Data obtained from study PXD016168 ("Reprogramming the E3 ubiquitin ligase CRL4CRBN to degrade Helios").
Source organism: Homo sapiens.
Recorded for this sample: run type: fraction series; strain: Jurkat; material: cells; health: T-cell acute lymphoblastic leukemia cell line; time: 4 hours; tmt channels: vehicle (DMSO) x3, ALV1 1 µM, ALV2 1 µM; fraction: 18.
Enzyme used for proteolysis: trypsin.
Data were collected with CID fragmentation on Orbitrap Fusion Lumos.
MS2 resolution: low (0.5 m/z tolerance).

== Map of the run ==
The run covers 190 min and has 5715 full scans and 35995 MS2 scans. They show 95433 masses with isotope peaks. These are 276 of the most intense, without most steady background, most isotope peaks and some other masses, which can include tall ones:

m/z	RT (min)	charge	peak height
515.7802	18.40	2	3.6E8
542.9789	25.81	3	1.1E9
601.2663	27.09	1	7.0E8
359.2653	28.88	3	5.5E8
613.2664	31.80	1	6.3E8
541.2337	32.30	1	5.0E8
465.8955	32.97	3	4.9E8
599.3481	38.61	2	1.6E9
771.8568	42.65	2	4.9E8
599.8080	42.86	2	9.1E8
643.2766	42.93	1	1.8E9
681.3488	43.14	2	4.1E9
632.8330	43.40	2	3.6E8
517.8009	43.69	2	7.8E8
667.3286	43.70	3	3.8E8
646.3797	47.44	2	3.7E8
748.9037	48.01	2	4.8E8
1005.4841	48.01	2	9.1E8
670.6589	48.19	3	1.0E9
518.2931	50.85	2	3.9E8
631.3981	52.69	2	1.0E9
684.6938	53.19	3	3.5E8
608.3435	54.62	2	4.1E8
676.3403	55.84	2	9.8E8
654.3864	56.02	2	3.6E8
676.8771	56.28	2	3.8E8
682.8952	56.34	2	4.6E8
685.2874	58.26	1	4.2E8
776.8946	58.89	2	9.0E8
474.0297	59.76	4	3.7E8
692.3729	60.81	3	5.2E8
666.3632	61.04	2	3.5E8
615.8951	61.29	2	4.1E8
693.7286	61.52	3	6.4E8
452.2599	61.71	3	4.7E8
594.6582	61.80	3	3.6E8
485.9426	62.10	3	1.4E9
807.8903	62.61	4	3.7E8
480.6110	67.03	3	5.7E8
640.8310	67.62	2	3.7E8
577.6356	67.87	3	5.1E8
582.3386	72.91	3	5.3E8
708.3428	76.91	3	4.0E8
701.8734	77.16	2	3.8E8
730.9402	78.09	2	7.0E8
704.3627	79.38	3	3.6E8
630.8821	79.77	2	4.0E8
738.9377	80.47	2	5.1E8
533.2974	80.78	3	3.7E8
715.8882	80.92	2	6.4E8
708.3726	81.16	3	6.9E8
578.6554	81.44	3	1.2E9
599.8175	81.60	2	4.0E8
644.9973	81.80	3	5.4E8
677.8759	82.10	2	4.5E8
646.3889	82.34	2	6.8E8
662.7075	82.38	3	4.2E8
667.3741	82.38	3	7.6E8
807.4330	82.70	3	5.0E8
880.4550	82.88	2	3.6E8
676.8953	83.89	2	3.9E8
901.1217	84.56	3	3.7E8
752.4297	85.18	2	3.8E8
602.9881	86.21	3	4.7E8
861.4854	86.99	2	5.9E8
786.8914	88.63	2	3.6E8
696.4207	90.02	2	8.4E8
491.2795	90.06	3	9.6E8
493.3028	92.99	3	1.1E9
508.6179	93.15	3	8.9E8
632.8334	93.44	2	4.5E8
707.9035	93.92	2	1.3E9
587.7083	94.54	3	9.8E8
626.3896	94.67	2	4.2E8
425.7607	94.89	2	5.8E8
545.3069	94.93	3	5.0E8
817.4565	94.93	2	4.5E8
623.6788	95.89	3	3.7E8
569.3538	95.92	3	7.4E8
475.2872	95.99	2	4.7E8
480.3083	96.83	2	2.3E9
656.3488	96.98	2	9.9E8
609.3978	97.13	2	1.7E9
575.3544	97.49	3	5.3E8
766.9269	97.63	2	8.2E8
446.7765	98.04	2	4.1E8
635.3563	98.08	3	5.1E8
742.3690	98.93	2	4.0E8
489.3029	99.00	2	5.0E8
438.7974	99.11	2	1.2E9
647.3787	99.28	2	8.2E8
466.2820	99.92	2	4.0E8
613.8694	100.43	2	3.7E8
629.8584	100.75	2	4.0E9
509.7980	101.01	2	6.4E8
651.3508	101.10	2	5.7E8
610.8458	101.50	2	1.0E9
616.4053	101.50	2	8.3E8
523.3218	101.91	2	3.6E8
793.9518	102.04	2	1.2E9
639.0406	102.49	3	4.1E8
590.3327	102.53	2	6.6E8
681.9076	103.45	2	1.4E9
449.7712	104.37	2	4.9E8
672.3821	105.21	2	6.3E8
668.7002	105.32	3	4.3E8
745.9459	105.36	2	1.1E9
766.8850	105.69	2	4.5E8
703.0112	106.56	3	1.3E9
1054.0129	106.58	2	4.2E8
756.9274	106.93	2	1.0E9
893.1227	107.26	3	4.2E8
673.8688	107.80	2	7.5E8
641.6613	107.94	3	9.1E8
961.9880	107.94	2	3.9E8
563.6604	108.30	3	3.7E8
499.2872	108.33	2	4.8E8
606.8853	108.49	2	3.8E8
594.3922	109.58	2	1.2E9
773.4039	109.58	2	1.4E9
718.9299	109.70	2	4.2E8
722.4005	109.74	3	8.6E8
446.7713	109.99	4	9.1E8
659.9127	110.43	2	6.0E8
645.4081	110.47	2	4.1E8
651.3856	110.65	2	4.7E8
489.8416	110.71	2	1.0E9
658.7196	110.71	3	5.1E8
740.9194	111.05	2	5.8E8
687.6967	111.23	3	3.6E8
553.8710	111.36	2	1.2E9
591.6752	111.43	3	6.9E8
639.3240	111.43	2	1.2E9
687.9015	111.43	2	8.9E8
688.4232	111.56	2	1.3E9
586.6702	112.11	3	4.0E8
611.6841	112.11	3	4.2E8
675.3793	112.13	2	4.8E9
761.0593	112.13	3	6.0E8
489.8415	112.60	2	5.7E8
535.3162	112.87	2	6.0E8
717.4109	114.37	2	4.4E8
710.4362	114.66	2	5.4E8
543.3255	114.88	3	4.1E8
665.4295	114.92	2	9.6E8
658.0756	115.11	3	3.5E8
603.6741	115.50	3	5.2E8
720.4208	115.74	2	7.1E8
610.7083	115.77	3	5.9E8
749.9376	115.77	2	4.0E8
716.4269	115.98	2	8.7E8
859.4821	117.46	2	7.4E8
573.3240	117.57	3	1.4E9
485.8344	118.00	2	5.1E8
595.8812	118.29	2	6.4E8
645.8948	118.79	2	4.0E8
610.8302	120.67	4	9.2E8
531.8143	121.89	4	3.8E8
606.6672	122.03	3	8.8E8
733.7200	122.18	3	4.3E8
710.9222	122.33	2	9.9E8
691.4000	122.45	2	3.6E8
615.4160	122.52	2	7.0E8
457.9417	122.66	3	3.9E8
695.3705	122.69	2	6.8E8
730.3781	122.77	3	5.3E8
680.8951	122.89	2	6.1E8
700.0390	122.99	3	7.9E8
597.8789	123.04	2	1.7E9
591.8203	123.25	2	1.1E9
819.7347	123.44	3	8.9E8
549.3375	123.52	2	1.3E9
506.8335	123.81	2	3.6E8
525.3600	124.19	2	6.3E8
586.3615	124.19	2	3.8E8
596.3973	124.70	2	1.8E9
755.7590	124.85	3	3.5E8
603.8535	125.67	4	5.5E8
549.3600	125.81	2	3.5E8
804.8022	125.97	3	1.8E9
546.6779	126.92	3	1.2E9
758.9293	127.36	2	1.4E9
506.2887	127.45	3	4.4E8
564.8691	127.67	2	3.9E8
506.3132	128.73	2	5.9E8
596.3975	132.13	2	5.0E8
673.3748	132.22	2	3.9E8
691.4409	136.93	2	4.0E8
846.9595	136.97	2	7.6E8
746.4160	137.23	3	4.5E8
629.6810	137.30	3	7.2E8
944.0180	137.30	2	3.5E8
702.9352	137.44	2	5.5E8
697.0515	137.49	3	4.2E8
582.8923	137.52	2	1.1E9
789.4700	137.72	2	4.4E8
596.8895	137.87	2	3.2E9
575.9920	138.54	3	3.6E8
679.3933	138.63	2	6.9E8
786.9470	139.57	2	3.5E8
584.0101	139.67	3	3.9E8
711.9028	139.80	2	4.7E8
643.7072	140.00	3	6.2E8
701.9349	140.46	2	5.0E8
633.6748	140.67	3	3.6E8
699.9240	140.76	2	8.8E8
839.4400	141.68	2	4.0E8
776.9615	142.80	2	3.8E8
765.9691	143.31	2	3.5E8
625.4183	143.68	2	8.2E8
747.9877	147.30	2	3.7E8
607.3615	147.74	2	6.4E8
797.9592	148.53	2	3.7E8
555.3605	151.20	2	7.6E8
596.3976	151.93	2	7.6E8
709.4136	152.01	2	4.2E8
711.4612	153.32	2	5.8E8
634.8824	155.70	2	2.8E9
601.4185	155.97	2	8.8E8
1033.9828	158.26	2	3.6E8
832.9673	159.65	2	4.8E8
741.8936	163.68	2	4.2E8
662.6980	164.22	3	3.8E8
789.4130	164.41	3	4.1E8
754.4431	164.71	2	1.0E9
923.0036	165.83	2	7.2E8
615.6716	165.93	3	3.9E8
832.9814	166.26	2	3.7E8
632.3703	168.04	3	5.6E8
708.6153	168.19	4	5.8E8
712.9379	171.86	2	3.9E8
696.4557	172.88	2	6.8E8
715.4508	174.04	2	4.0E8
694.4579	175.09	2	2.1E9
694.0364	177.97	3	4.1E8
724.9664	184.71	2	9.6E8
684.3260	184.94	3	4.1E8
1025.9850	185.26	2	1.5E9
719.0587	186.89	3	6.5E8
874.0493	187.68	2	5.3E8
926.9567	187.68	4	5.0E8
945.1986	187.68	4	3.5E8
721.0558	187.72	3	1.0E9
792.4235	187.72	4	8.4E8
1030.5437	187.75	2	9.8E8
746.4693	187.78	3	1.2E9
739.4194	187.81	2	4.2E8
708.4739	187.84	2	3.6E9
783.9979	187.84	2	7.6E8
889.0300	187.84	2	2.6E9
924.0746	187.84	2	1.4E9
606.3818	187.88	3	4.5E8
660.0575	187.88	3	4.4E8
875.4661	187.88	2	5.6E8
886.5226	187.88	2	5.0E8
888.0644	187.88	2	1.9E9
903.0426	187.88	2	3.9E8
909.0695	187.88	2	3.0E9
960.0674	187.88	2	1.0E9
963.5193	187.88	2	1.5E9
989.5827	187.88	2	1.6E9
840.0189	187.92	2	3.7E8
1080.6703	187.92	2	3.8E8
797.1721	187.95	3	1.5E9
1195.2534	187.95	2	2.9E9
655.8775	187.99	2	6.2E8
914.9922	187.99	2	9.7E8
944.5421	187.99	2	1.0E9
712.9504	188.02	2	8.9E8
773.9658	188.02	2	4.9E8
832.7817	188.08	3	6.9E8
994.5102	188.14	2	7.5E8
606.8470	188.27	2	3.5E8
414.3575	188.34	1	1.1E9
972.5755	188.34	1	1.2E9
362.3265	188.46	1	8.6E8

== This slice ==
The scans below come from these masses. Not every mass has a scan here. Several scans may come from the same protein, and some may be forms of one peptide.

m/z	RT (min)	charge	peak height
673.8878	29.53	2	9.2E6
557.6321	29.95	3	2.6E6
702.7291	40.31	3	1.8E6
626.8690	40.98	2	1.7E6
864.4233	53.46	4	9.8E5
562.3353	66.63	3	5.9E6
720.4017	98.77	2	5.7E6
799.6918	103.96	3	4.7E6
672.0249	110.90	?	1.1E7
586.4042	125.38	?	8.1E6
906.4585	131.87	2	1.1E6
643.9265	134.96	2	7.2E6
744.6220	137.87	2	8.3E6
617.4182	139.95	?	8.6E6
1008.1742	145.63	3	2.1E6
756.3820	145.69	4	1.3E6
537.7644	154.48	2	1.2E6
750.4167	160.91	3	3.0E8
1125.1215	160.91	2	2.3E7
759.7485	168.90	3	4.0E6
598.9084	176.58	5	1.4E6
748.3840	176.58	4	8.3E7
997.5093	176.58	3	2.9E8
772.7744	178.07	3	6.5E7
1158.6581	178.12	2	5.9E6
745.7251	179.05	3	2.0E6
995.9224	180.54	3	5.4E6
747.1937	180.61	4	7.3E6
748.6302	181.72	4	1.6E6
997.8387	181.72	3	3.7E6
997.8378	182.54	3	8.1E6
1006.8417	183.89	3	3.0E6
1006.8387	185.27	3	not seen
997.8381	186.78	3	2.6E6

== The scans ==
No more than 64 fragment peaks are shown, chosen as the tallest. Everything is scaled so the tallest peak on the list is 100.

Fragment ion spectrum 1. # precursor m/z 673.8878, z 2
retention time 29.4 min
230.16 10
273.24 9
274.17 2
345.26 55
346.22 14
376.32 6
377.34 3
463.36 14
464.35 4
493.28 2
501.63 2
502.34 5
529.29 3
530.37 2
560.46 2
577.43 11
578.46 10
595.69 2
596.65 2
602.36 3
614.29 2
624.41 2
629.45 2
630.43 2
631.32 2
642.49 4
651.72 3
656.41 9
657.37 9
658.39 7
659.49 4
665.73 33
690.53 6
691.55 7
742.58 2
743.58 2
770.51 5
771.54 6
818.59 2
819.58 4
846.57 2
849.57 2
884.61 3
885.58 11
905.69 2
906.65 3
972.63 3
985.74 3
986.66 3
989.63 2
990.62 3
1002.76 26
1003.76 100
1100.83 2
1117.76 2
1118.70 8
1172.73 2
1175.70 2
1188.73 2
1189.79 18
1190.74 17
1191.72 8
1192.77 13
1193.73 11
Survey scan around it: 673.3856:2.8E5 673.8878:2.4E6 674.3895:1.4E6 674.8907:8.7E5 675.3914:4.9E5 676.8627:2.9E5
Candidate: [+229.1629]-DPSQLNSK[+229.1629] (confidence 99%)
Source protein: THUMP domain-containing protein 1 (THUMPD1, Q9NXG2)
Labelled peaks:
  345.26 b1
  1002.76 y7
  463.36 y2
  577.43 y3
  690.53 y4
  376.32 y1
  770.51 b5
  464.35 y2 iso1
  884.61 b6
  529.29 b3
  818.59 y5
  560.46 y3-NH3

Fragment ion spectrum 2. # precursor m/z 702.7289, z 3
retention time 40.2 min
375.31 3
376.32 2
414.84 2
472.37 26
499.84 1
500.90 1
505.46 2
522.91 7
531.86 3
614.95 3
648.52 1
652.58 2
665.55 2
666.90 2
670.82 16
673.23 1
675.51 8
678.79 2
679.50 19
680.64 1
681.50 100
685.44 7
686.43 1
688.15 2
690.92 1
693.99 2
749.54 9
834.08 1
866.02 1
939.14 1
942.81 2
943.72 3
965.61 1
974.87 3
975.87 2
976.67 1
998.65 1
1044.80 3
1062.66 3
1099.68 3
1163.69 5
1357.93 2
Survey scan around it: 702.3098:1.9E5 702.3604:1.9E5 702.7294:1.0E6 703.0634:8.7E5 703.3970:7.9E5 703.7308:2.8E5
Candidate: [+229.1629]-K[+229.1629]LQDTPSEPM[+15.9949]EK[+229.1629] (confidence 99%)
Source protein: Probable RNA-binding protein 19 (RBM19, Q9Y4C8)
Labelled peaks:
  472.37 b4++
  679.50 b8++
  670.82 b8-H2O++ or b8-NH3++
  749.54 y4
  1163.69 y8
  1044.80 b5
  375.31 y4++
  1062.66 y7
  531.86 y7++
  614.95 b7++
  943.72 b4
  1357.93 b8
  505.46 y2
  652.58 y3
  965.61 y6

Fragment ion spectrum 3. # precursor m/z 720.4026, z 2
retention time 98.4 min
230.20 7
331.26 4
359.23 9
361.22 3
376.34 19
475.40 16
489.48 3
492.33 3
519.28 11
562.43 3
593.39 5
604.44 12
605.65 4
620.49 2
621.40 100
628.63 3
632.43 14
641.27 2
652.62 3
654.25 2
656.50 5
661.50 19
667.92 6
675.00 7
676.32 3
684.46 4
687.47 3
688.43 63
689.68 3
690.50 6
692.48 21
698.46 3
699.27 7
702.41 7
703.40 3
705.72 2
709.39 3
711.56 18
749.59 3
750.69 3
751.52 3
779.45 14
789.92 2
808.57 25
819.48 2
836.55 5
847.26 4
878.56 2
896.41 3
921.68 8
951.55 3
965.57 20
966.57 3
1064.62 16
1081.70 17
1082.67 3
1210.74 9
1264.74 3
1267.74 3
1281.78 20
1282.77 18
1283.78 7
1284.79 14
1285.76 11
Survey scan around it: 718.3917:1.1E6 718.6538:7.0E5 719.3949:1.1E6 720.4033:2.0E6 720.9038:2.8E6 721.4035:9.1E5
Candidate: [+229.1629]-EC[+57.0215]IFGEVK[+229.1629] (confidence 99%)
Source protein: FAST kinase domain-containing protein 1, mitochondrial (FASTKD1, Q53R41)
Labelled peaks:
  808.57 y5
  965.57 b6
  376.34 y1
  661.50 y4
  711.56 precursor-H2O++
  1081.70 y7
  475.40 y2
  1064.62 b7
  632.43 b3
  779.45 b4
  604.44 y3 or a3
  519.28 b2
  359.23 b1
  921.68 y6
  836.55 b5
  1082.67 y7 iso1
  966.57 b6 iso1

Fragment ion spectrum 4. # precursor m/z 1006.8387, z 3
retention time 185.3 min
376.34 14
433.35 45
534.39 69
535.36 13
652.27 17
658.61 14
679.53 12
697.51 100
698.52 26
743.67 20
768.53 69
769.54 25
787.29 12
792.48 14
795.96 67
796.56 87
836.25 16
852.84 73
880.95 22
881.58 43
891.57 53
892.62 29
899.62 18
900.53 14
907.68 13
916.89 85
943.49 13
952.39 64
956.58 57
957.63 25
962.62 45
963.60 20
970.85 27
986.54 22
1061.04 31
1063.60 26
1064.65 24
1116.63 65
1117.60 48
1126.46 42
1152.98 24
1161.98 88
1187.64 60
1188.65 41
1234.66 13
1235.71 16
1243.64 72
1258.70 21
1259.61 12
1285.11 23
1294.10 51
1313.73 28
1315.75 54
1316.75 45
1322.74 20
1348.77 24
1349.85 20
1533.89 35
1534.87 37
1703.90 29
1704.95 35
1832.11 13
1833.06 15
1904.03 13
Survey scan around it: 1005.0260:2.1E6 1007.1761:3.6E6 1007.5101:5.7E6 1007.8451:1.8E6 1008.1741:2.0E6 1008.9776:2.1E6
Candidate: [+229.1629]-QAFTDVATGS[+27.9949]LGQGLGAAC[+57.0215]GMAYTGK[+229.1629] (confidence 75%); [+229.1629]-QAFTDVAT[+27.9949]GSLGQGLGAAC[+57.0215]GMAYTGK[+229.1629] (confidence 10%); something else (confidence 15%)
Source protein: Transketolase (TKT, P29401)
Labelled peaks under the best match:
  697.51 y4
  1161.98 b22++
  916.89 b17++
  852.84 b15++
  768.53 y5
  534.39 y3
  795.96 b14++
  1116.63 y8
  952.39 b18++
  1187.64 y9
  956.58 y7
  1315.75 y11
  891.57 b6
  1294.10 b24++
  1117.60 y8 iso1
  962.62 b7
  433.35 y2
  1316.75 y11 iso1
  1126.46 b21++
  1188.65 y9 iso1
  1534.87 b13 iso1
  1533.89 b13
  1704.95 b15 iso1
  1703.90 b15
  1063.60 b8
  698.52 y4 iso1
  957.63 y7 iso1
  769.54 y5 iso1
  1348.77 b11
  880.95 b16++
  1258.70 y10
  963.60 b7 iso1
  743.67 y13++
  1349.85 b11 iso1
  899.62 y6
  836.25 y15++
  1235.71 b10
  1833.06 b17 iso1
  658.61 y11++
  376.34 y1
  792.48 b5
  1832.11 b17
  907.68 b17-H2O++
  535.36 y3 iso1
  1259.61 y10 iso1
  679.53 y4-H2O

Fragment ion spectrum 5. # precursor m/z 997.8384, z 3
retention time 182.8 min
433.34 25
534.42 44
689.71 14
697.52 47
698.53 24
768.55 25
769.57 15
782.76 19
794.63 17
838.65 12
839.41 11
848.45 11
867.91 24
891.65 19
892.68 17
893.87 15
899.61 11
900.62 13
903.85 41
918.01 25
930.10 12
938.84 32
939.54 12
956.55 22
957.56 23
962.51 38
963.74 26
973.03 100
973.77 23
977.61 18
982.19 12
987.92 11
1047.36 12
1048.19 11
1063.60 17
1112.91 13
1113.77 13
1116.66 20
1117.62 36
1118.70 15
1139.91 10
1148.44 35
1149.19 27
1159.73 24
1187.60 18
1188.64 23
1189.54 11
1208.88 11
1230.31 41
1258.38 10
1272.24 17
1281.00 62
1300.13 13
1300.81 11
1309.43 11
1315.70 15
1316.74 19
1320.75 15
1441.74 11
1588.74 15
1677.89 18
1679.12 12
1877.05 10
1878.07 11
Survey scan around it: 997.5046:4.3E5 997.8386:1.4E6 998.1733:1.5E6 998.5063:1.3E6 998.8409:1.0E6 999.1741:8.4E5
Candidate: [+229.1629]-QAFTDVATGSLGQ[+0.9840]GLGAAC[+57.0215]GMAYTGK[+229.1629] (confidence 85%); something else (confidence 15%)
Source protein: Transketolase (TKT, P29401)
Labelled peaks:
  697.52 y4
  534.42 y3
  962.51 b7
  1148.44 b22++
  938.84 b18++
  433.34 y2
  768.55 y5
  698.53 y4 iso1
  956.55 y7
  1116.66 y8
  891.65 b6
  782.76 b14++
  1187.60 y9
  1063.60 b8
  769.57 y5 iso1
  1320.75 b11
  1315.70 y11
  1112.91 b21++
  1047.36 b20++
  939.54 y7-NH3
  1208.88 y23++
  899.61 y6

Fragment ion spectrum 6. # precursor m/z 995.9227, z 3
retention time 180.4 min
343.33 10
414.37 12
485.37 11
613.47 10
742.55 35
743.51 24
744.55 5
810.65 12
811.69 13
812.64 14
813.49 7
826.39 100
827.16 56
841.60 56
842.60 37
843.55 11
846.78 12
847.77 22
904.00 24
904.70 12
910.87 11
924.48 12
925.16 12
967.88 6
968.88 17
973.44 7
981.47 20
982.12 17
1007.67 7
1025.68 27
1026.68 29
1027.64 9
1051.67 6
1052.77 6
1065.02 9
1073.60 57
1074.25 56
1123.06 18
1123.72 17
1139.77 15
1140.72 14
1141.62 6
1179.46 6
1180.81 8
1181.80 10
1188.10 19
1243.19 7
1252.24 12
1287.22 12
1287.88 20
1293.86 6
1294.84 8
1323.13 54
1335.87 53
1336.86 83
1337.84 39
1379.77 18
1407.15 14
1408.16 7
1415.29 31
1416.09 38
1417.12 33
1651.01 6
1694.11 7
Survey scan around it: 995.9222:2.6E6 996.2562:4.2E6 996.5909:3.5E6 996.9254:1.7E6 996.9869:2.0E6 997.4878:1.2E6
Candidate: [+229.1629]-IAAQEVPIEIK[+229.1629]PVNPSPLSQLQR (confidence 99%)
Source protein: Acyl-coenzyme A thioesterase 8 (ACOT8, O14734)
Labelled peaks:
  826.39 b11++
  1073.60 y17++ or b16++
  841.60 y7 or b6
  1335.87 y12
  742.55 b5
  1025.68 y9
  904.00 y14++
  981.47 b14++
  1123.06 y18++
  1139.77 y10
  1140.72 y10 iso1
  924.48 b13++
  1287.22 y21++
  414.37 b2
  485.37 b3
  613.47 b4
  343.33 b1
  1180.81 b9
  1007.67 y9-H2O
  1051.67 b8
  1293.86 b10
  1651.01 b11
  744.55 y6

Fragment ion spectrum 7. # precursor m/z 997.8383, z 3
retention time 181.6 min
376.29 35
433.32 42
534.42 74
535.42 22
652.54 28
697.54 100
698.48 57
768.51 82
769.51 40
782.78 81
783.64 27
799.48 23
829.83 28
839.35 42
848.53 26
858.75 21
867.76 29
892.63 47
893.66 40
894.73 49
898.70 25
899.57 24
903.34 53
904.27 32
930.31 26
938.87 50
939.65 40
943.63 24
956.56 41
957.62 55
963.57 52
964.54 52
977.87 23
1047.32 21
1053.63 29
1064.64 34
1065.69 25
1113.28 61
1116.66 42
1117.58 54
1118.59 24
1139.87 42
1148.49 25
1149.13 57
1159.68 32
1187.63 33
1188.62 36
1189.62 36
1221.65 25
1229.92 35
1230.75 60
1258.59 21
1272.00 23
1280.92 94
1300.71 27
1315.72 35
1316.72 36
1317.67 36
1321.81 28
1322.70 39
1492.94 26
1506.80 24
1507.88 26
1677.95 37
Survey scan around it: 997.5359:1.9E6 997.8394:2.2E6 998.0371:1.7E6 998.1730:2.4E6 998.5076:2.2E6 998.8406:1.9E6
The same precursor as scan 5. A modification may sit on another residue here, which would move the fragments between the two sites. Recurring here: scan 5's y3, y4, y5, y6, y7, y8, y9 and y11.
Candidate: [+229.1629]-Q[+0.9840]AFTDVATGSLGQGLGAAC[+57.0215]GMAYTGK[+229.1629] (confidence 95%)
Source protein: Transketolase (TKT, P29401)
Labelled peaks:
  697.54 y4
  768.51 y5
  782.78 b14++
  534.42 y3
  698.48 y4 iso1
  903.34 b17++
  963.57 b7
  938.87 b18++
  892.63 y16++
  839.35 b15++
  1116.66 y8
  433.32 y2
  956.56 y7
  769.51 y5 iso1
  376.29 y1
  1229.92 b23++
  1315.72 y11
  1064.64 b8
  1187.63 y9
  867.76 b16++
  1321.81 b11
  1507.88 b13 iso1
  1148.49 b22++ or y22-H2O++
  1065.69 b8 iso1
  899.57 y6
  1506.80 b13
  535.42 y3 iso1
  1258.59 y10
  858.75 b16-H2O++
  1047.32 b20++

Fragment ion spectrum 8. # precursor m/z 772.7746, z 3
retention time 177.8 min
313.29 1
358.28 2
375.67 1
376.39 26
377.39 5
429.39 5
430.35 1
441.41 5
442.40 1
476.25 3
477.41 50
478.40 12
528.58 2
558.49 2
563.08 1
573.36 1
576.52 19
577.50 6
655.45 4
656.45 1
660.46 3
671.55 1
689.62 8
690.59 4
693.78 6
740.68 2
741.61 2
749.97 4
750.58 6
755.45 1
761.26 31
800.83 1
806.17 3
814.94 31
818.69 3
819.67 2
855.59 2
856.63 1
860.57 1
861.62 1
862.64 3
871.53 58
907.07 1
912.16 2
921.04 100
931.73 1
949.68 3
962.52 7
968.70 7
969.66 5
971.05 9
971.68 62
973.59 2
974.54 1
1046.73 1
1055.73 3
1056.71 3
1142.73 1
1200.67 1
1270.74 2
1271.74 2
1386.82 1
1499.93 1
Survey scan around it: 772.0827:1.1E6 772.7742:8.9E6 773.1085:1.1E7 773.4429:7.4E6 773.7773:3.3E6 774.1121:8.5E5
Candidate: [+229.1629]-QAPELSLSSQDLELVTK[+229.1629] (confidence 99%)
Source protein: DNA fragmentation factor subunit alpha (DFFA, O00273)
Labelled peaks:
  477.41 y2
  376.39 y1
  576.52 y3
  478.40 y2 iso1
  971.05 b16++
  689.62 y4
  968.70 b7
  750.58 b5-H2O
  577.50 y3 iso1
  969.66 b7 iso1
  377.39 y1 iso1
  429.39 b2
  690.59 y4 iso1
  655.45 b4
  749.97 b12++
  818.69 y5
  1055.73 b8
  855.59 b6
  656.45 b4 iso1
  856.63 b6 iso1
  1142.73 b9
  430.35 b2 iso1

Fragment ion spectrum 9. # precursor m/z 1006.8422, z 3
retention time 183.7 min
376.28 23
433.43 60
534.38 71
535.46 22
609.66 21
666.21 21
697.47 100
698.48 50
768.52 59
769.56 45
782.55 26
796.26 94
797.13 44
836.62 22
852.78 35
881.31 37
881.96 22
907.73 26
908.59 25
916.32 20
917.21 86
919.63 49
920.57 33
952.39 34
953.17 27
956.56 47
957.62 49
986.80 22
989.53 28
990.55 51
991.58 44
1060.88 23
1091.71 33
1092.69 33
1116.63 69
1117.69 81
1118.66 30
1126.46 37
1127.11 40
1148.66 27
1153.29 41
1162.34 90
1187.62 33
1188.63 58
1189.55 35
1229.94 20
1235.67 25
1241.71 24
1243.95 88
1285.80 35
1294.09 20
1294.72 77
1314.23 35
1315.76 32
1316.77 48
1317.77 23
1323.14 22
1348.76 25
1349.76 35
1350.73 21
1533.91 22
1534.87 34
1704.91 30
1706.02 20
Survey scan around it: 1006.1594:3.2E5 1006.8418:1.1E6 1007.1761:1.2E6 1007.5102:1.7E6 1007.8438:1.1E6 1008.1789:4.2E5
Compared with scan 5, the neutral mass is about 27.01 Da heavier. Shared peaks include scan 5's y2, y3, y4, y5, y7, y8, y9 and y11. Moved by the same mass, divided by the ion's charge: that scan's b14++ to 796.26, b18++ to 952.39, b20++ to 1060.88, b21++ to 1126.46.
Candidate: [+229.1629]-QAFT[+27.9949]DVATGSLGQGLGAAC[+57.0215]GMAYTGK[+229.1629] (confidence 75%); something else (confidence 25%)
Source protein: Transketolase (TKT, P29401), if the peptide is right
Labelled peaks:
  697.47 y4
  796.26 b14++
  534.38 y3
  1116.63 y8
  433.43 y2
  768.52 y5
  990.55 b7
  698.48 y4 iso1
  919.63 b6
  956.56 y7
  1126.46 b21++
  881.31 b16++
  852.78 b15++
  952.39 b18++
  920.57 b6 iso1
  1187.62 y9
  1091.71 b8
  1315.76 y11
  1148.66 b9
  907.73 b17-H2O++
  1348.76 b11
  1235.67 b10
  1241.71 y10-NH3
  376.28 y1
  1060.88 b20++
  535.46 y3 iso1
  1533.91 b13
  916.32 b17++
  1294.09 b24++

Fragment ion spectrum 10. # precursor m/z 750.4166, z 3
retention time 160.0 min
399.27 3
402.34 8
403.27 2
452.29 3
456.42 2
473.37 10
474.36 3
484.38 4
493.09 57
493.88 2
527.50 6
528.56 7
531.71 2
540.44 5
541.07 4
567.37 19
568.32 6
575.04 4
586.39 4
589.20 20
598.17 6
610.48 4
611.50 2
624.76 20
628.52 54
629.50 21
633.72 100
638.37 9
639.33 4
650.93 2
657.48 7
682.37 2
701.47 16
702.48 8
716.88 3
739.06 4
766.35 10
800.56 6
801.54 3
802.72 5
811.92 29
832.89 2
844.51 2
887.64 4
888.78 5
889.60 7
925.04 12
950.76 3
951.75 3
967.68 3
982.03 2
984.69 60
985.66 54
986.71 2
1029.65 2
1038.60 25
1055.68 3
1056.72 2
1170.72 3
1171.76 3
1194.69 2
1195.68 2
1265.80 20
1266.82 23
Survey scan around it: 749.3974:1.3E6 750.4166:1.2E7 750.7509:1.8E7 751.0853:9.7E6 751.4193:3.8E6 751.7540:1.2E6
Candidate: [+229.1629]-ILATPPQEDAPSVDIANIR (confidence 99%)
Source protein: Transketolase (TKT, P29401)
Labelled peaks:
  633.72 b10++
  984.69 y9
  493.09 y9++
  628.52 b4
  629.50 b4 iso1
  589.20 b9-H2O++
  1265.80 b10
  701.47 y6
  473.37 y4
  702.48 y6 iso1
  402.34 y3
  528.56 y10++
  527.50 b3
  800.56 y7
  610.48 b4-H2O
  887.64 y8
  474.36 y4 iso1
  950.76 b7
  1170.72 y11
  801.54 y7 iso1
  1055.68 y10
  1056.72 y10 iso1
  1194.69 b9
  456.42 b2
  403.27 y3 iso1

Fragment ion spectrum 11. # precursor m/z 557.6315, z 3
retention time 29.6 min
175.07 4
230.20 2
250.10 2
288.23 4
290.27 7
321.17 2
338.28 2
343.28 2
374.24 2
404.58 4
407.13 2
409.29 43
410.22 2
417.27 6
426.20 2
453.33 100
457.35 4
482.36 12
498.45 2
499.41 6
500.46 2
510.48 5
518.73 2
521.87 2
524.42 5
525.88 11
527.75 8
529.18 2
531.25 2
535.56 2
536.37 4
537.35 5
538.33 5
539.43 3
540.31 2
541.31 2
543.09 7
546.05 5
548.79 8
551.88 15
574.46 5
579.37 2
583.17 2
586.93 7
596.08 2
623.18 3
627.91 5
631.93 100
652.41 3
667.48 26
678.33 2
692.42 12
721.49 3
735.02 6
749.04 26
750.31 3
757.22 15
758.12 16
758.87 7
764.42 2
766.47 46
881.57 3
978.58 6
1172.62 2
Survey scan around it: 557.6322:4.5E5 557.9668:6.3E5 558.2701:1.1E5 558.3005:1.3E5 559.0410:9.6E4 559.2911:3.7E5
Candidate: [+229.1629]-LRPPPDNQDAYR (confidence 99%)
Source protein: Transcription initiation factor TFIID subunit 6 (TAF6, P49848)
Labelled peaks:
  631.93 b9++
  453.33 b6++
  766.47 y6
  409.29 y3
  749.04 b11++
  667.48 b10++
  551.88 precursor-H2O+++
  482.36 b2-NH3
  586.93 y10++
  499.41 b2
  978.58 y8
  538.33 y9++
  524.42 y4
  574.46 b8++
  510.48 b7++
  881.57 y7
  652.41 y5
  1172.62 y10
  343.28 b1
  410.22 y3 iso1
  500.46 b2 iso1
  338.28 y2

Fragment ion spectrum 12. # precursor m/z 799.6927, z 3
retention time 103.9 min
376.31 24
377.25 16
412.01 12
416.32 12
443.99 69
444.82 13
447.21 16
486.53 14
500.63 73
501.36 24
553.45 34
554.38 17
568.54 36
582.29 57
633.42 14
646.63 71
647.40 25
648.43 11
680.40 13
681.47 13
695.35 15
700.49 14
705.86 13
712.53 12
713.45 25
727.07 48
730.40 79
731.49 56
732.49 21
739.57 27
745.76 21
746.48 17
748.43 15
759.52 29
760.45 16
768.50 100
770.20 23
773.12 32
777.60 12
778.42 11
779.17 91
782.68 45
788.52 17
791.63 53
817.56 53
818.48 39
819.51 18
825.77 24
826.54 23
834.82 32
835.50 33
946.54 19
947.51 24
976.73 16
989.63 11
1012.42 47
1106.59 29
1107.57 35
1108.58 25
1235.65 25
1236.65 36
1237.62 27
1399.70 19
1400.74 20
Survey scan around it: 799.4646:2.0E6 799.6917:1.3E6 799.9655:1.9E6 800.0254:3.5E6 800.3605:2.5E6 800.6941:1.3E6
Candidate: [+229.1629]-ADHWM[+15.9949]LYEC[+57.0215]ESPWAGGSR (confidence 99%)
Source protein: Acyl-coenzyme A thioesterase 8 (ACOT8, O14734)
Labelled peaks:
  730.40 y7
  500.63 b6++
  646.63 b8++
  443.99 b5++
  817.56 y8
  553.45 b3
  834.82 b11++
  1106.59 y10
  739.57 b4
  713.45 y7-NH3
  1235.65 y11
  376.31 y4
  946.54 y9
  447.21 y5
  633.42 y6
  712.53 y7-H2O
  416.32 b2

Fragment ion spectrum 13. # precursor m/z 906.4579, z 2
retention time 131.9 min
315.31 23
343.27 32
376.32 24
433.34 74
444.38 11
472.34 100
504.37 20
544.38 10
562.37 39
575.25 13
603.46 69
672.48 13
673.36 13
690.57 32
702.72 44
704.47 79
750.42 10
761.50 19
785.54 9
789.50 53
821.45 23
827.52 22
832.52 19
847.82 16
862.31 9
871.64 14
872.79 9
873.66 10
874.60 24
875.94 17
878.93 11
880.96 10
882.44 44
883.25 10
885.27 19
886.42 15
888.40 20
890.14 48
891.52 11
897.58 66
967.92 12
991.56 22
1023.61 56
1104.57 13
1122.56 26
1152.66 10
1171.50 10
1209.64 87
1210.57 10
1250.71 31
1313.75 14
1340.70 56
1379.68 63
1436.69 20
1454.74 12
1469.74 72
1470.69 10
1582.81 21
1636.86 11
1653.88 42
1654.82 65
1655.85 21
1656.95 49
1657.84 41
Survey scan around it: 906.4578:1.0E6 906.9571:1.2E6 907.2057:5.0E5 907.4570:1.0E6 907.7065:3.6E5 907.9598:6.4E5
Candidate: [+229.1629]-IEMWDSMQEGK[+229.1629] (confidence 99%)
Source protein: Selenoprotein S (SELENOS, Q9BQE4)
Labelled peaks:
  472.34 b2
  1209.64 y8
  433.34 y2
  1469.74 y10
  603.46 b3
  897.58 precursor-H2O++
  1379.68 b9
  1023.61 y7
  1340.70 y9
  789.50 b4
  562.37 y3
  343.27 b1
  690.57 y4
  1250.71 b8
  1122.56 b7
  376.32 y1
  821.45 y5
  315.31 a1
  991.56 b6
  1436.69 b10
  761.50 a4
  575.25 a3
  673.36 y4-NH3
  672.48 y4-H2O
  1104.57 b7-H2O
  891.52 y6-NH3
  444.38 a2
  1470.69 y10 iso1
  544.38 y3-H2O
  1210.57 y8 iso1

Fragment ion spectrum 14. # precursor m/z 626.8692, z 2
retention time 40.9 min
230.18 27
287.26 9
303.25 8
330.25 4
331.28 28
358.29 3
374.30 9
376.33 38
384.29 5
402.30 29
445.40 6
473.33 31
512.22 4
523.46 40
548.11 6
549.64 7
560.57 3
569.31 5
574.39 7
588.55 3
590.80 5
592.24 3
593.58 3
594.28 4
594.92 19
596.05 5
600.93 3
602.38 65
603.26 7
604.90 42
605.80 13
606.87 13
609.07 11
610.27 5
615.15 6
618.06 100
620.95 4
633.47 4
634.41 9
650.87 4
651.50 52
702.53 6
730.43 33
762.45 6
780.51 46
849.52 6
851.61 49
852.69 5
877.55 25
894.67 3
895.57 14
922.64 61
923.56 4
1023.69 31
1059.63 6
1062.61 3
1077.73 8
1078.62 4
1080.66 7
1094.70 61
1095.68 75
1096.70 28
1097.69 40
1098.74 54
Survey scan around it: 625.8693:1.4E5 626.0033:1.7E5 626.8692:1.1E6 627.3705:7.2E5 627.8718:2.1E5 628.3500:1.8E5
Candidate: [+229.1629]-TAAEQFK[+229.1629] (confidence 99%)
Source protein: Spindle and kinetochore-associated protein 2 (SKA2, Q8WVK7)
Labelled peaks:
  618.06 precursor-H2O++
  602.38 b4
  922.64 y6
  651.50 y3
  851.61 y5
  780.51 y4
  523.46 y2
  376.33 y1
  730.43 b5
  473.33 b3
  402.30 b2
  331.28 b1
  877.55 b6
  374.30 a2
  634.41 y3-NH3
  303.25 a1
  574.39 a4
  603.26 b4 iso1
  762.45 y4-H2O
  849.52 a6
  702.53 a5
  445.40 a3
  852.69 y5 iso1
  384.29 b2-H2O
  923.56 y6 iso1
  633.47 y3-H2O
  358.29 y1-H2O

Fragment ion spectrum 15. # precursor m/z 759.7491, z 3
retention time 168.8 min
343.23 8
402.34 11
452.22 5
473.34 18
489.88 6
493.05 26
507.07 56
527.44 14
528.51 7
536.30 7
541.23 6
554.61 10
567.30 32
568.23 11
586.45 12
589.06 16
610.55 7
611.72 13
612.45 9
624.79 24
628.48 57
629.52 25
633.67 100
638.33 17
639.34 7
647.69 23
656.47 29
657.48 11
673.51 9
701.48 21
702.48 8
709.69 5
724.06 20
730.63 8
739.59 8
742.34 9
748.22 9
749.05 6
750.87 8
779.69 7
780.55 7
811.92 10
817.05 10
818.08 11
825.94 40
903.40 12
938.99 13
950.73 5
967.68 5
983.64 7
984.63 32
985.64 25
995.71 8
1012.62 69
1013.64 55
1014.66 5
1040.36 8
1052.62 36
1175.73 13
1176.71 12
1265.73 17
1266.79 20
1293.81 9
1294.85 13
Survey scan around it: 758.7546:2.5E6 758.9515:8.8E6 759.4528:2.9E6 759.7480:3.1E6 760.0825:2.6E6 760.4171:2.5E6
Compared with scan 10, this peptide measures about 28.00 Da heavier. The peaks in common include scan 10's b3, y3, y4, y6, y9 and y9++. Shifted by that mass, divided by the ion's charge: scan 10's b4 to 656.47, b10 to 1293.81, b10++ to 647.69.
Candidate: [+229.1629]-ILAT[+27.9949]PPQEDAPSVDIANIR (confidence 55%); [+229.1629]-ILATPPQEDAPS[+27.9949]VDIANIR (confidence 30%); something else (confidence 15%)
Source protein: Transketolase (TKT, P29401)
Labelled peaks under the best match:
  628.48 a4
  984.63 y9
  656.47 b4
  493.05 y9++
  985.64 y9 iso1
  647.69 b10++
  701.48 y6
  473.34 y4
  527.44 b3
  586.45 y5
  402.34 y3
  657.48 b4 iso1
  1293.81 b10
  995.71 b17++
  730.63 b12-H2O++
  739.59 b12++
  343.23 b1
  702.48 y6 iso1
  489.88 b7++
  950.73 a7

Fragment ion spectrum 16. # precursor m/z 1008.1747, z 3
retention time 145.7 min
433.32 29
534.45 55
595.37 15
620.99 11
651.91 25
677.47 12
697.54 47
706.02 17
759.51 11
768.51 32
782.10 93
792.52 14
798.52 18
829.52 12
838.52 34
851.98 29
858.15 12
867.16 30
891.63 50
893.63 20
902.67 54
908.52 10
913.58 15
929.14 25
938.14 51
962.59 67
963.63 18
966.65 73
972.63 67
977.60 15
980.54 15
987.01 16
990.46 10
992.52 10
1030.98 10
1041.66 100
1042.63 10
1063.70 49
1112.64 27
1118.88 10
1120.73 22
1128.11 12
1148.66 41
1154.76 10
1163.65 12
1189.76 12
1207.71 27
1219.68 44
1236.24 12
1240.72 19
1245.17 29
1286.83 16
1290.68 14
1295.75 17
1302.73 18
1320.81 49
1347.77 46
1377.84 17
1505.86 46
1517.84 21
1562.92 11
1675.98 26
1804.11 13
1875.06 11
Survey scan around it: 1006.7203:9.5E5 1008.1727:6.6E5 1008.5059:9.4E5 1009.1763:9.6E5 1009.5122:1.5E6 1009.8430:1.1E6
Relative to scan 5, this peptide measures about 31.01 Da heavier. Recurring here: scan 5's b6, b7, b8, b11, y2, y3, y4 and y5. Shifted by that mass, divided by the ion's charge: scan 5's b21++ to 1128.11, b22++ to 1163.65.
Candidate: [+229.1629]-QAFTDVATGSLGQGLGAAC[+57.0215]GM[+31.9898]AYTGK[+229.1629] (confidence 90%)
Source protein: Transketolase (TKT, P29401)
Labelled peaks:
  782.10 b14++
  962.59 b7
  534.45 y3
  902.67 b17++
  938.14 b18++
  891.63 b6
  1320.81 b11
  1063.70 b8
  697.54 y4
  1505.86 b13
  1347.77 y11
  1219.68 y9
  1148.66 y8
  838.52 b15++
  768.51 y5
  867.16 b16++
  851.98 y15++
  433.32 y2
  1245.17 b23++
  1207.71 b10
  1675.98 b15
  929.14 b18-H2O++
  1120.73 b9
  1517.84 y13
  893.63 b17-H2O++
  963.63 b7 iso1
  1302.73 b11-H2O
  1295.75 b24++
  1377.84 b12
  1286.83 b24-H2O++
  913.58 y6-H2O
  980.54 y18++
  1290.68 y10
  792.52 b5
  1804.11 b17
  829.52 b15-H2O++
  1189.76 b10-H2O
  677.47 b4
  1128.11 b21++
  1236.24 b23-H2O++
  858.15 b16-H2O++
  1163.65 b22++
  759.51 y13++
  1562.92 b14
  1875.06 b18
  908.52 y16++
  1030.98 y19++
  1154.76 b22-H2O++

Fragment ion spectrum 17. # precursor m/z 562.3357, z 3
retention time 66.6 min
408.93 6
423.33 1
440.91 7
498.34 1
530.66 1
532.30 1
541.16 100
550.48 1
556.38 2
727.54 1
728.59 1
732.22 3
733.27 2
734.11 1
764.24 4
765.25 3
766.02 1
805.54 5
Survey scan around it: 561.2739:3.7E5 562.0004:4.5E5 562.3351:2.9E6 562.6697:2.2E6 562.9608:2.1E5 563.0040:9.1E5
Candidate: [+229.1629]-AFLEDM[+15.9949]K[+229.1629]K[+229.1629] (confidence 90%)
Source protein: THUMP domain-containing protein 1 (THUMPD1, Q9NXG2)
Labelled peaks:
  440.91 y3++
  805.54 b5

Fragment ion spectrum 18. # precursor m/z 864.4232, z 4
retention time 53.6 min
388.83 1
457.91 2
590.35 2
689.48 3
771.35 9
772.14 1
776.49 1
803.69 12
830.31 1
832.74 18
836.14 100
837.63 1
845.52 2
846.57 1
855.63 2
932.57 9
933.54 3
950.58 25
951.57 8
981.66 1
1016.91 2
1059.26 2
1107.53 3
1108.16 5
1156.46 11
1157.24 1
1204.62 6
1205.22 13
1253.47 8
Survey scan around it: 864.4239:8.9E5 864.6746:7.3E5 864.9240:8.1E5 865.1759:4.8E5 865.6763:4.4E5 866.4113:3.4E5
Candidate: [+229.1629]-C[+57.0215]EAVSSSPPPPPC[+57.0215]AQNPLHPSPSHSAC[+57.0215]K[+229.1629] (confidence 90%)
Source protein: Homeobox protein Hox-B4 (HOXB4, P17483)
Labelled peaks:
  836.14 y21+++
  950.58 b7
  803.69 y20+++
  1156.46 y19++
  932.57 b7-H2O
  771.35 y19+++
  951.57 b7 iso1
  1253.47 y21++
  1204.62 y20++
  933.54 b7-H2O iso1
  1107.53 y18++
  689.48 b4
  845.52 b6-H2O
  1059.26 y17++
  776.49 b5
  846.57 b6-H2O iso1

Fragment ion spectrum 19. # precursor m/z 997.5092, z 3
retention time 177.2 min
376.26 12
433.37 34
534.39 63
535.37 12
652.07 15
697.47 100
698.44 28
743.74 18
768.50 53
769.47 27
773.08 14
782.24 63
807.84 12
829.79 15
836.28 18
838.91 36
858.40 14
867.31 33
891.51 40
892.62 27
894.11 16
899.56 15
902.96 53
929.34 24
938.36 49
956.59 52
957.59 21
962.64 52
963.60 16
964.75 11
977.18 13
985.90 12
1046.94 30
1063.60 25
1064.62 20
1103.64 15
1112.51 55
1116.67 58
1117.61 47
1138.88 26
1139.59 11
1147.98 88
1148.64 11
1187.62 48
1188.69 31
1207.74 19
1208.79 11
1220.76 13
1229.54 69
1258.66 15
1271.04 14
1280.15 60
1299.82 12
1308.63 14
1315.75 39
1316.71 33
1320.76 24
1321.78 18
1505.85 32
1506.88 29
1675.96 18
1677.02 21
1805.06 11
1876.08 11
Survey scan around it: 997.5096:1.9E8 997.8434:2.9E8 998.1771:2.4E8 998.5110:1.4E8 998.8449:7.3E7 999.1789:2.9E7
Relative to scan 7, the neutral mass is about 0.99 Da lighter. The peaks in common include scan 7's y4, y5, y6, y7, y8, y9, y10 and y11.
Candidate: [+229.1629]-QAFTDVATGSLGQGLGAAC[+57.0215]GMAYTGK[+229.1629] (confidence 99%)
Source protein: Transketolase (TKT, P29401)
Labelled peaks:
  697.47 y4
  1147.98 b22++
  1229.54 b23++
  782.24 b14++
  534.39 y3
  1116.67 y8
  1112.51 b21++
  768.50 y5
  902.96 b17++
  962.64 b7
  956.59 y7
  938.36 b18++
  1187.62 y9
  1117.61 y8 iso1
  891.51 b6
  1315.75 y11
  838.91 b15++
  433.37 y2
  867.31 b16++
  1316.71 y11 iso1
  1505.85 b13
  1188.69 y9 iso1
  1046.94 b20++
  1506.88 b13 iso1
  698.44 y4 iso1
  769.47 y5 iso1
  1138.88 b22-H2O++
  1063.60 b8
  929.34 b18-H2O++
  1320.76 b11
  1677.02 b15 iso1
  957.59 y7 iso1
  1064.62 b8 iso1
  1207.74 b10
  1675.96 b15
  1321.78 b11 iso1
  743.74 y13++
  836.28 y15++
  963.60 b7 iso1
  829.79 b15-H2O++
  899.56 y6
  1258.66 y10
  773.08 b14-H2O++
  376.26 y1
  535.37 y3 iso1
  807.84 y14++
  1208.79 b10 iso1
  1148.64 y22-H2O++

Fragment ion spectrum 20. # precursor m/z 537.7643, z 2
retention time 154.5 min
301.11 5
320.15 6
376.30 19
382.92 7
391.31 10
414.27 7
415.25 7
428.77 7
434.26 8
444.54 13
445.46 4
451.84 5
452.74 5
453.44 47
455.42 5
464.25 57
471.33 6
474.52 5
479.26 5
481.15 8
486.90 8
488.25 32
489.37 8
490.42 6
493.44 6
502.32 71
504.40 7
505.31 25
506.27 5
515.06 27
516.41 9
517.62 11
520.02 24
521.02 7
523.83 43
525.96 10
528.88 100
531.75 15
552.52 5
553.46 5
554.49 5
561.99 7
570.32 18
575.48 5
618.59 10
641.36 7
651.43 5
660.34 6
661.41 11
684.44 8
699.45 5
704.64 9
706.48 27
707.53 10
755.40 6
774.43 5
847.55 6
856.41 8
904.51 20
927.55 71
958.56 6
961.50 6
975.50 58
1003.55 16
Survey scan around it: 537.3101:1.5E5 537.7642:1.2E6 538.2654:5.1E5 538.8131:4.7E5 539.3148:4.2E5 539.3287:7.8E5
Candidate: no reliable match

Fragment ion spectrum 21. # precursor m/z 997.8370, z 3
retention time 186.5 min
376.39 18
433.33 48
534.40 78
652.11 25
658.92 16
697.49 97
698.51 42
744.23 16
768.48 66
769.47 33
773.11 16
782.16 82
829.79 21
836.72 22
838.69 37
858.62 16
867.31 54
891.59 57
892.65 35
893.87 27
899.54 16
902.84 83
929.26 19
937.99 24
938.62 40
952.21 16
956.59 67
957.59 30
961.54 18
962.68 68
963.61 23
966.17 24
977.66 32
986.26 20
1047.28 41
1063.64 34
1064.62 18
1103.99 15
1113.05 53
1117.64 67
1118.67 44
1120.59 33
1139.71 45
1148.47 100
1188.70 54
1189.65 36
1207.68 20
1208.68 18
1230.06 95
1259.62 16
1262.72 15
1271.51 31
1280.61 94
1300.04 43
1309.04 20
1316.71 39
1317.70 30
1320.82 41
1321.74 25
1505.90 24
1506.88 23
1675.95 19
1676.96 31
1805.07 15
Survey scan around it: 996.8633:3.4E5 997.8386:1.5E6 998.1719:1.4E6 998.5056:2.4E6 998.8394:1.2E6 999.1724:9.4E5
Candidate: [+229.1629]-QAFTDVATGSLGQ[+0.9840]GLGAAC[+57.0215]GMAYTGK[+229.1629] (confidence 20%); [+229.1629]-Q[+0.9840]AFTDVATGSLGQGLGAAC[+57.0215]GMAYTGK[+229.1629] (confidence 10%); something else (confidence 70%)
Source protein: Transketolase (TKT, P29401), if the peptide is right
Labelled peaks under the best match:
  1148.47 b22++
  697.49 y4
  1230.06 b23++
  902.84 b17++
  534.40 y3
  962.68 b7
  956.59 y7
  768.48 y5
  891.59 b6
  867.31 b16++
  433.33 y2
  698.51 y4 iso1
  1320.82 b11
  1047.28 b20++
  938.62 b18++
  892.65 b6 iso1
  1063.64 b8
  1120.59 b9
  769.47 y5 iso1
  1676.96 b15
  957.59 y7 iso1
  1321.74 b11 iso1
  963.61 b7 iso1
  836.72 y15++
  1207.68 b10
  1064.62 b8 iso1
  376.39 y1
  858.62 b16-H2O++
  899.54 y6
  1805.07 b17

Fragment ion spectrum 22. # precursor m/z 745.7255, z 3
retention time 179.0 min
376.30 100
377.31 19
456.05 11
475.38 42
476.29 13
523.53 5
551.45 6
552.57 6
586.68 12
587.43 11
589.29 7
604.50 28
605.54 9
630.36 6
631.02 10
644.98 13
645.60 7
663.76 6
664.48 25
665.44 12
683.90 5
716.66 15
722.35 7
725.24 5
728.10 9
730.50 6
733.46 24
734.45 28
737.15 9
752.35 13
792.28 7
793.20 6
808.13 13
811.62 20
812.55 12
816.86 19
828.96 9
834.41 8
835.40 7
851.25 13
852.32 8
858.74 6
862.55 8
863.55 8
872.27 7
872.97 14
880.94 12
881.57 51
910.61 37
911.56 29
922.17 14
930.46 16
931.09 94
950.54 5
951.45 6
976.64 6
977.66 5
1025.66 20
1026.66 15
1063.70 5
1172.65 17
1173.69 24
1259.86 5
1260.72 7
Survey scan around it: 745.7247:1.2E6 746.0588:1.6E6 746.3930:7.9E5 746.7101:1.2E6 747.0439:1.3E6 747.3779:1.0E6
Candidate: [+229.1629]-TGYIFVDFSNEEEVK[+229.1629] (confidence 99%)
Source protein: Probable RNA-binding protein 19 (RBM19, Q9Y4C8)
Labelled peaks:
  376.30 y1
  475.38 y2
  910.61 b6
  604.50 y3
  664.48 b4
  733.46 y4
  1025.66 b7
  811.62 b5
  377.31 y1 iso1
  1172.65 b8
  930.46 b14++
  1026.66 b7 iso1
  476.29 y2 iso1
  880.94 b13++
  812.55 b5 iso1
  665.44 b4 iso1
  605.54 y3 iso1
  862.55 y5
  976.64 y6
  630.36 b9++
  551.45 b3
  1259.86 b9
  1063.70 y7

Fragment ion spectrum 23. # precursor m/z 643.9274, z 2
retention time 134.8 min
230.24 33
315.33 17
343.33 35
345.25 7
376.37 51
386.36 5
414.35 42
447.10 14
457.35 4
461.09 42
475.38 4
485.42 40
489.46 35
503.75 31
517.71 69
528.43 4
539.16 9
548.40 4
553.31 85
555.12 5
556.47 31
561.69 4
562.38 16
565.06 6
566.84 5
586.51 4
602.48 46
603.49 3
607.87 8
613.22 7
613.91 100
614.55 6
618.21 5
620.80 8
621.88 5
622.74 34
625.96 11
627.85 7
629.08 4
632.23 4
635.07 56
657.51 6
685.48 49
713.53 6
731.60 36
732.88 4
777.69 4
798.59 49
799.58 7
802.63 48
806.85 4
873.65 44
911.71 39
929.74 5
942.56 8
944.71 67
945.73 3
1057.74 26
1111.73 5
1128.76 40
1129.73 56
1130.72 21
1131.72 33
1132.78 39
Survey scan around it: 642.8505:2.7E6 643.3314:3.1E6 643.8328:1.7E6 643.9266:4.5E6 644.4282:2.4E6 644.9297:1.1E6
Candidate: [+229.1629]-LAAAELLK[+229.1629] (confidence 99%)
Source protein: Transketolase (TKT, P29401)
Labelled peaks:
  944.71 y7
  635.07 precursor-H2O++
  376.37 y1
  685.48 b5
  798.59 b6
  802.63 y5
  602.48 y3
  873.65 y6
  414.35 b2
  485.42 b3
  911.71 b7
  731.60 y4
  343.33 b1
  489.46 y2
  556.47 b4
  315.33 a1
  799.58 b6 iso1
  713.53 y4-H2O
  657.51 a5
  386.36 a2
  528.43 a4
  457.35 a3
  603.49 y3 iso1
  945.73 y7 iso1

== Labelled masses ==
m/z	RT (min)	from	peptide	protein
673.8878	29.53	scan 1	[+229.1629]-DPSQLNSK[+229.1629]	THUMPD1
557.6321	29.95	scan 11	[+229.1629]-LRPPPDNQDAYR	TAF6
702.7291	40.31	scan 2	[+229.1629]-K[+229.1629]LQDTPSEPM[+15.9949]EK[+229.1629]	RBM19
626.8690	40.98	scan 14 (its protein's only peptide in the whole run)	[+229.1629]-TAAEQFK[+229.1629]	SKA2 (rests on one peptide)
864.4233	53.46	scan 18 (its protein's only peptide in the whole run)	[+229.1629]-C[+57.0215]EAVSSSPPPPPC[+57.0215]AQNPLHPSPSHSAC[+57.0215]K[+229.1629]	HOXB4 (rests on one peptide)
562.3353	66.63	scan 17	[+229.1629]-AFLEDM[+15.9949]K[+229.1629]K[+229.1629]	THUMPD1
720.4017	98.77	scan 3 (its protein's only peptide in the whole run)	[+229.1629]-EC[+57.0215]IFGEVK[+229.1629]	FASTKD1 (rests on one peptide)
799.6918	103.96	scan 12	[+229.1629]-ADHWM[+15.9949]LYEC[+57.0215]ESPWAGGSR	ACOT8
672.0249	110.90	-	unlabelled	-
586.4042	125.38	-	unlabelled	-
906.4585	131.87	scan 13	[+229.1629]-IEMWDSMQEGK[+229.1629]	SELENOS
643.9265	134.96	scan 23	[+229.1629]-LAAAELLK[+229.1629]	TKT
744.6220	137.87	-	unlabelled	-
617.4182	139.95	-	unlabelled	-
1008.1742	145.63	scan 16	[+229.1629]-QAFTDVATGSLGQGLGAAC[+57.0215]GM[+31.9898]AYTGK[+229.1629]	TKT
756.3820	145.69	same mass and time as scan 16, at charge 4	[+229.1629]-QAFTDVATGSLGQGLGAAC[+57.0215]GM[+31.9898]AYTGK[+229.1629]	TKT
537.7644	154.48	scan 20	unlabelled	-
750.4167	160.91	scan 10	[+229.1629]-ILATPPQEDAPSVDIANIR	TKT
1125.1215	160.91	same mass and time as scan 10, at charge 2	[+229.1629]-ILATPPQEDAPSVDIANIR	TKT
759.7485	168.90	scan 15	[+229.1629]-ILAT[+27.9949]PPQEDAPSVDIANIR (site uncertain)	TKT
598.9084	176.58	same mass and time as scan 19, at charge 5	[+229.1629]-QAFTDVATGSLGQGLGAAC[+57.0215]GMAYTGK[+229.1629]	TKT
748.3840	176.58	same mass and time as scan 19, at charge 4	[+229.1629]-QAFTDVATGSLGQGLGAAC[+57.0215]GMAYTGK[+229.1629]	TKT
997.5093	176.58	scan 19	[+229.1629]-QAFTDVATGSLGQGLGAAC[+57.0215]GMAYTGK[+229.1629]	TKT
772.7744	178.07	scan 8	[+229.1629]-QAPELSLSSQDLELVTK[+229.1629]	DFFA
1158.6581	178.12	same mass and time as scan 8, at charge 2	[+229.1629]-QAPELSLSSQDLELVTK[+229.1629]	DFFA
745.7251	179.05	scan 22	[+229.1629]-TGYIFVDFSNEEEVK[+229.1629]	RBM19
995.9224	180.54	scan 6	[+229.1629]-IAAQEVPIEIK[+229.1629]PVNPSPLSQLQR	ACOT8
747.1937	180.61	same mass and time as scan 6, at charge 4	[+229.1629]-IAAQEVPIEIK[+229.1629]PVNPSPLSQLQR	ACOT8
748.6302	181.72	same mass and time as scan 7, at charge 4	[+229.1629]-Q[+0.9840]AFTDVATGSLGQGLGAAC[+57.0215]GMAYTGK[+229.1629]	TKT
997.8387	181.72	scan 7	[+229.1629]-Q[+0.9840]AFTDVATGSLGQGLGAAC[+57.0215]GMAYTGK[+229.1629]	TKT
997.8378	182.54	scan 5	[+229.1629]-QAFTDVATGSLGQ[+0.9840]GLGAAC[+57.0215]GMAYTGK[+229.1629]	TKT
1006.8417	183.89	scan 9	[+229.1629]-QAFT[+27.9949]DVATGSLGQGLGAAC[+57.0215]GMAYTGK[+229.1629] (uncertain)	TKT, if the peptide is right
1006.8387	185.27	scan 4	[+229.1629]-QAFTDVATGS[+27.9949]LGQGLGAAC[+57.0215]GMAYTGK[+229.1629] (site uncertain)	TKT
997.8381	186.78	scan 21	[+229.1629]-QAFTDVATGSLGQ[+0.9840]GLGAAC[+57.0215]GMAYTGK[+229.1629] (only a guess)	TKT, if the peptide is right

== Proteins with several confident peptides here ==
- Scans 1 and 17: 2 peptides of THUMP domain-containing protein 1 (THUMPD1, Q9NXG2). These scans cover residues 171-178 and 273-280 of its 353 residues.
- Scans 2 and 22: 2 peptides of Probable RNA-binding protein 19 (RBM19, Q9Y4C8). These scans cover residues 333-347 and 671-682 of its 960 residues.
- Scans 4, 5, 7, 10, 15, 16, 19 and 23: 3 peptides of Transketolase (TKT, P29401). These scans cover residues 115-140, 284-302 and 516-523 of its 623 residues. Scans 9 and 21 may belong here too.
- Scans 6 and 12: 2 peptides of Acyl-coenzyme A thioesterase 8 (ACOT8, O14734). These scans cover residues 178-200 and 267-284 of its 319 residues.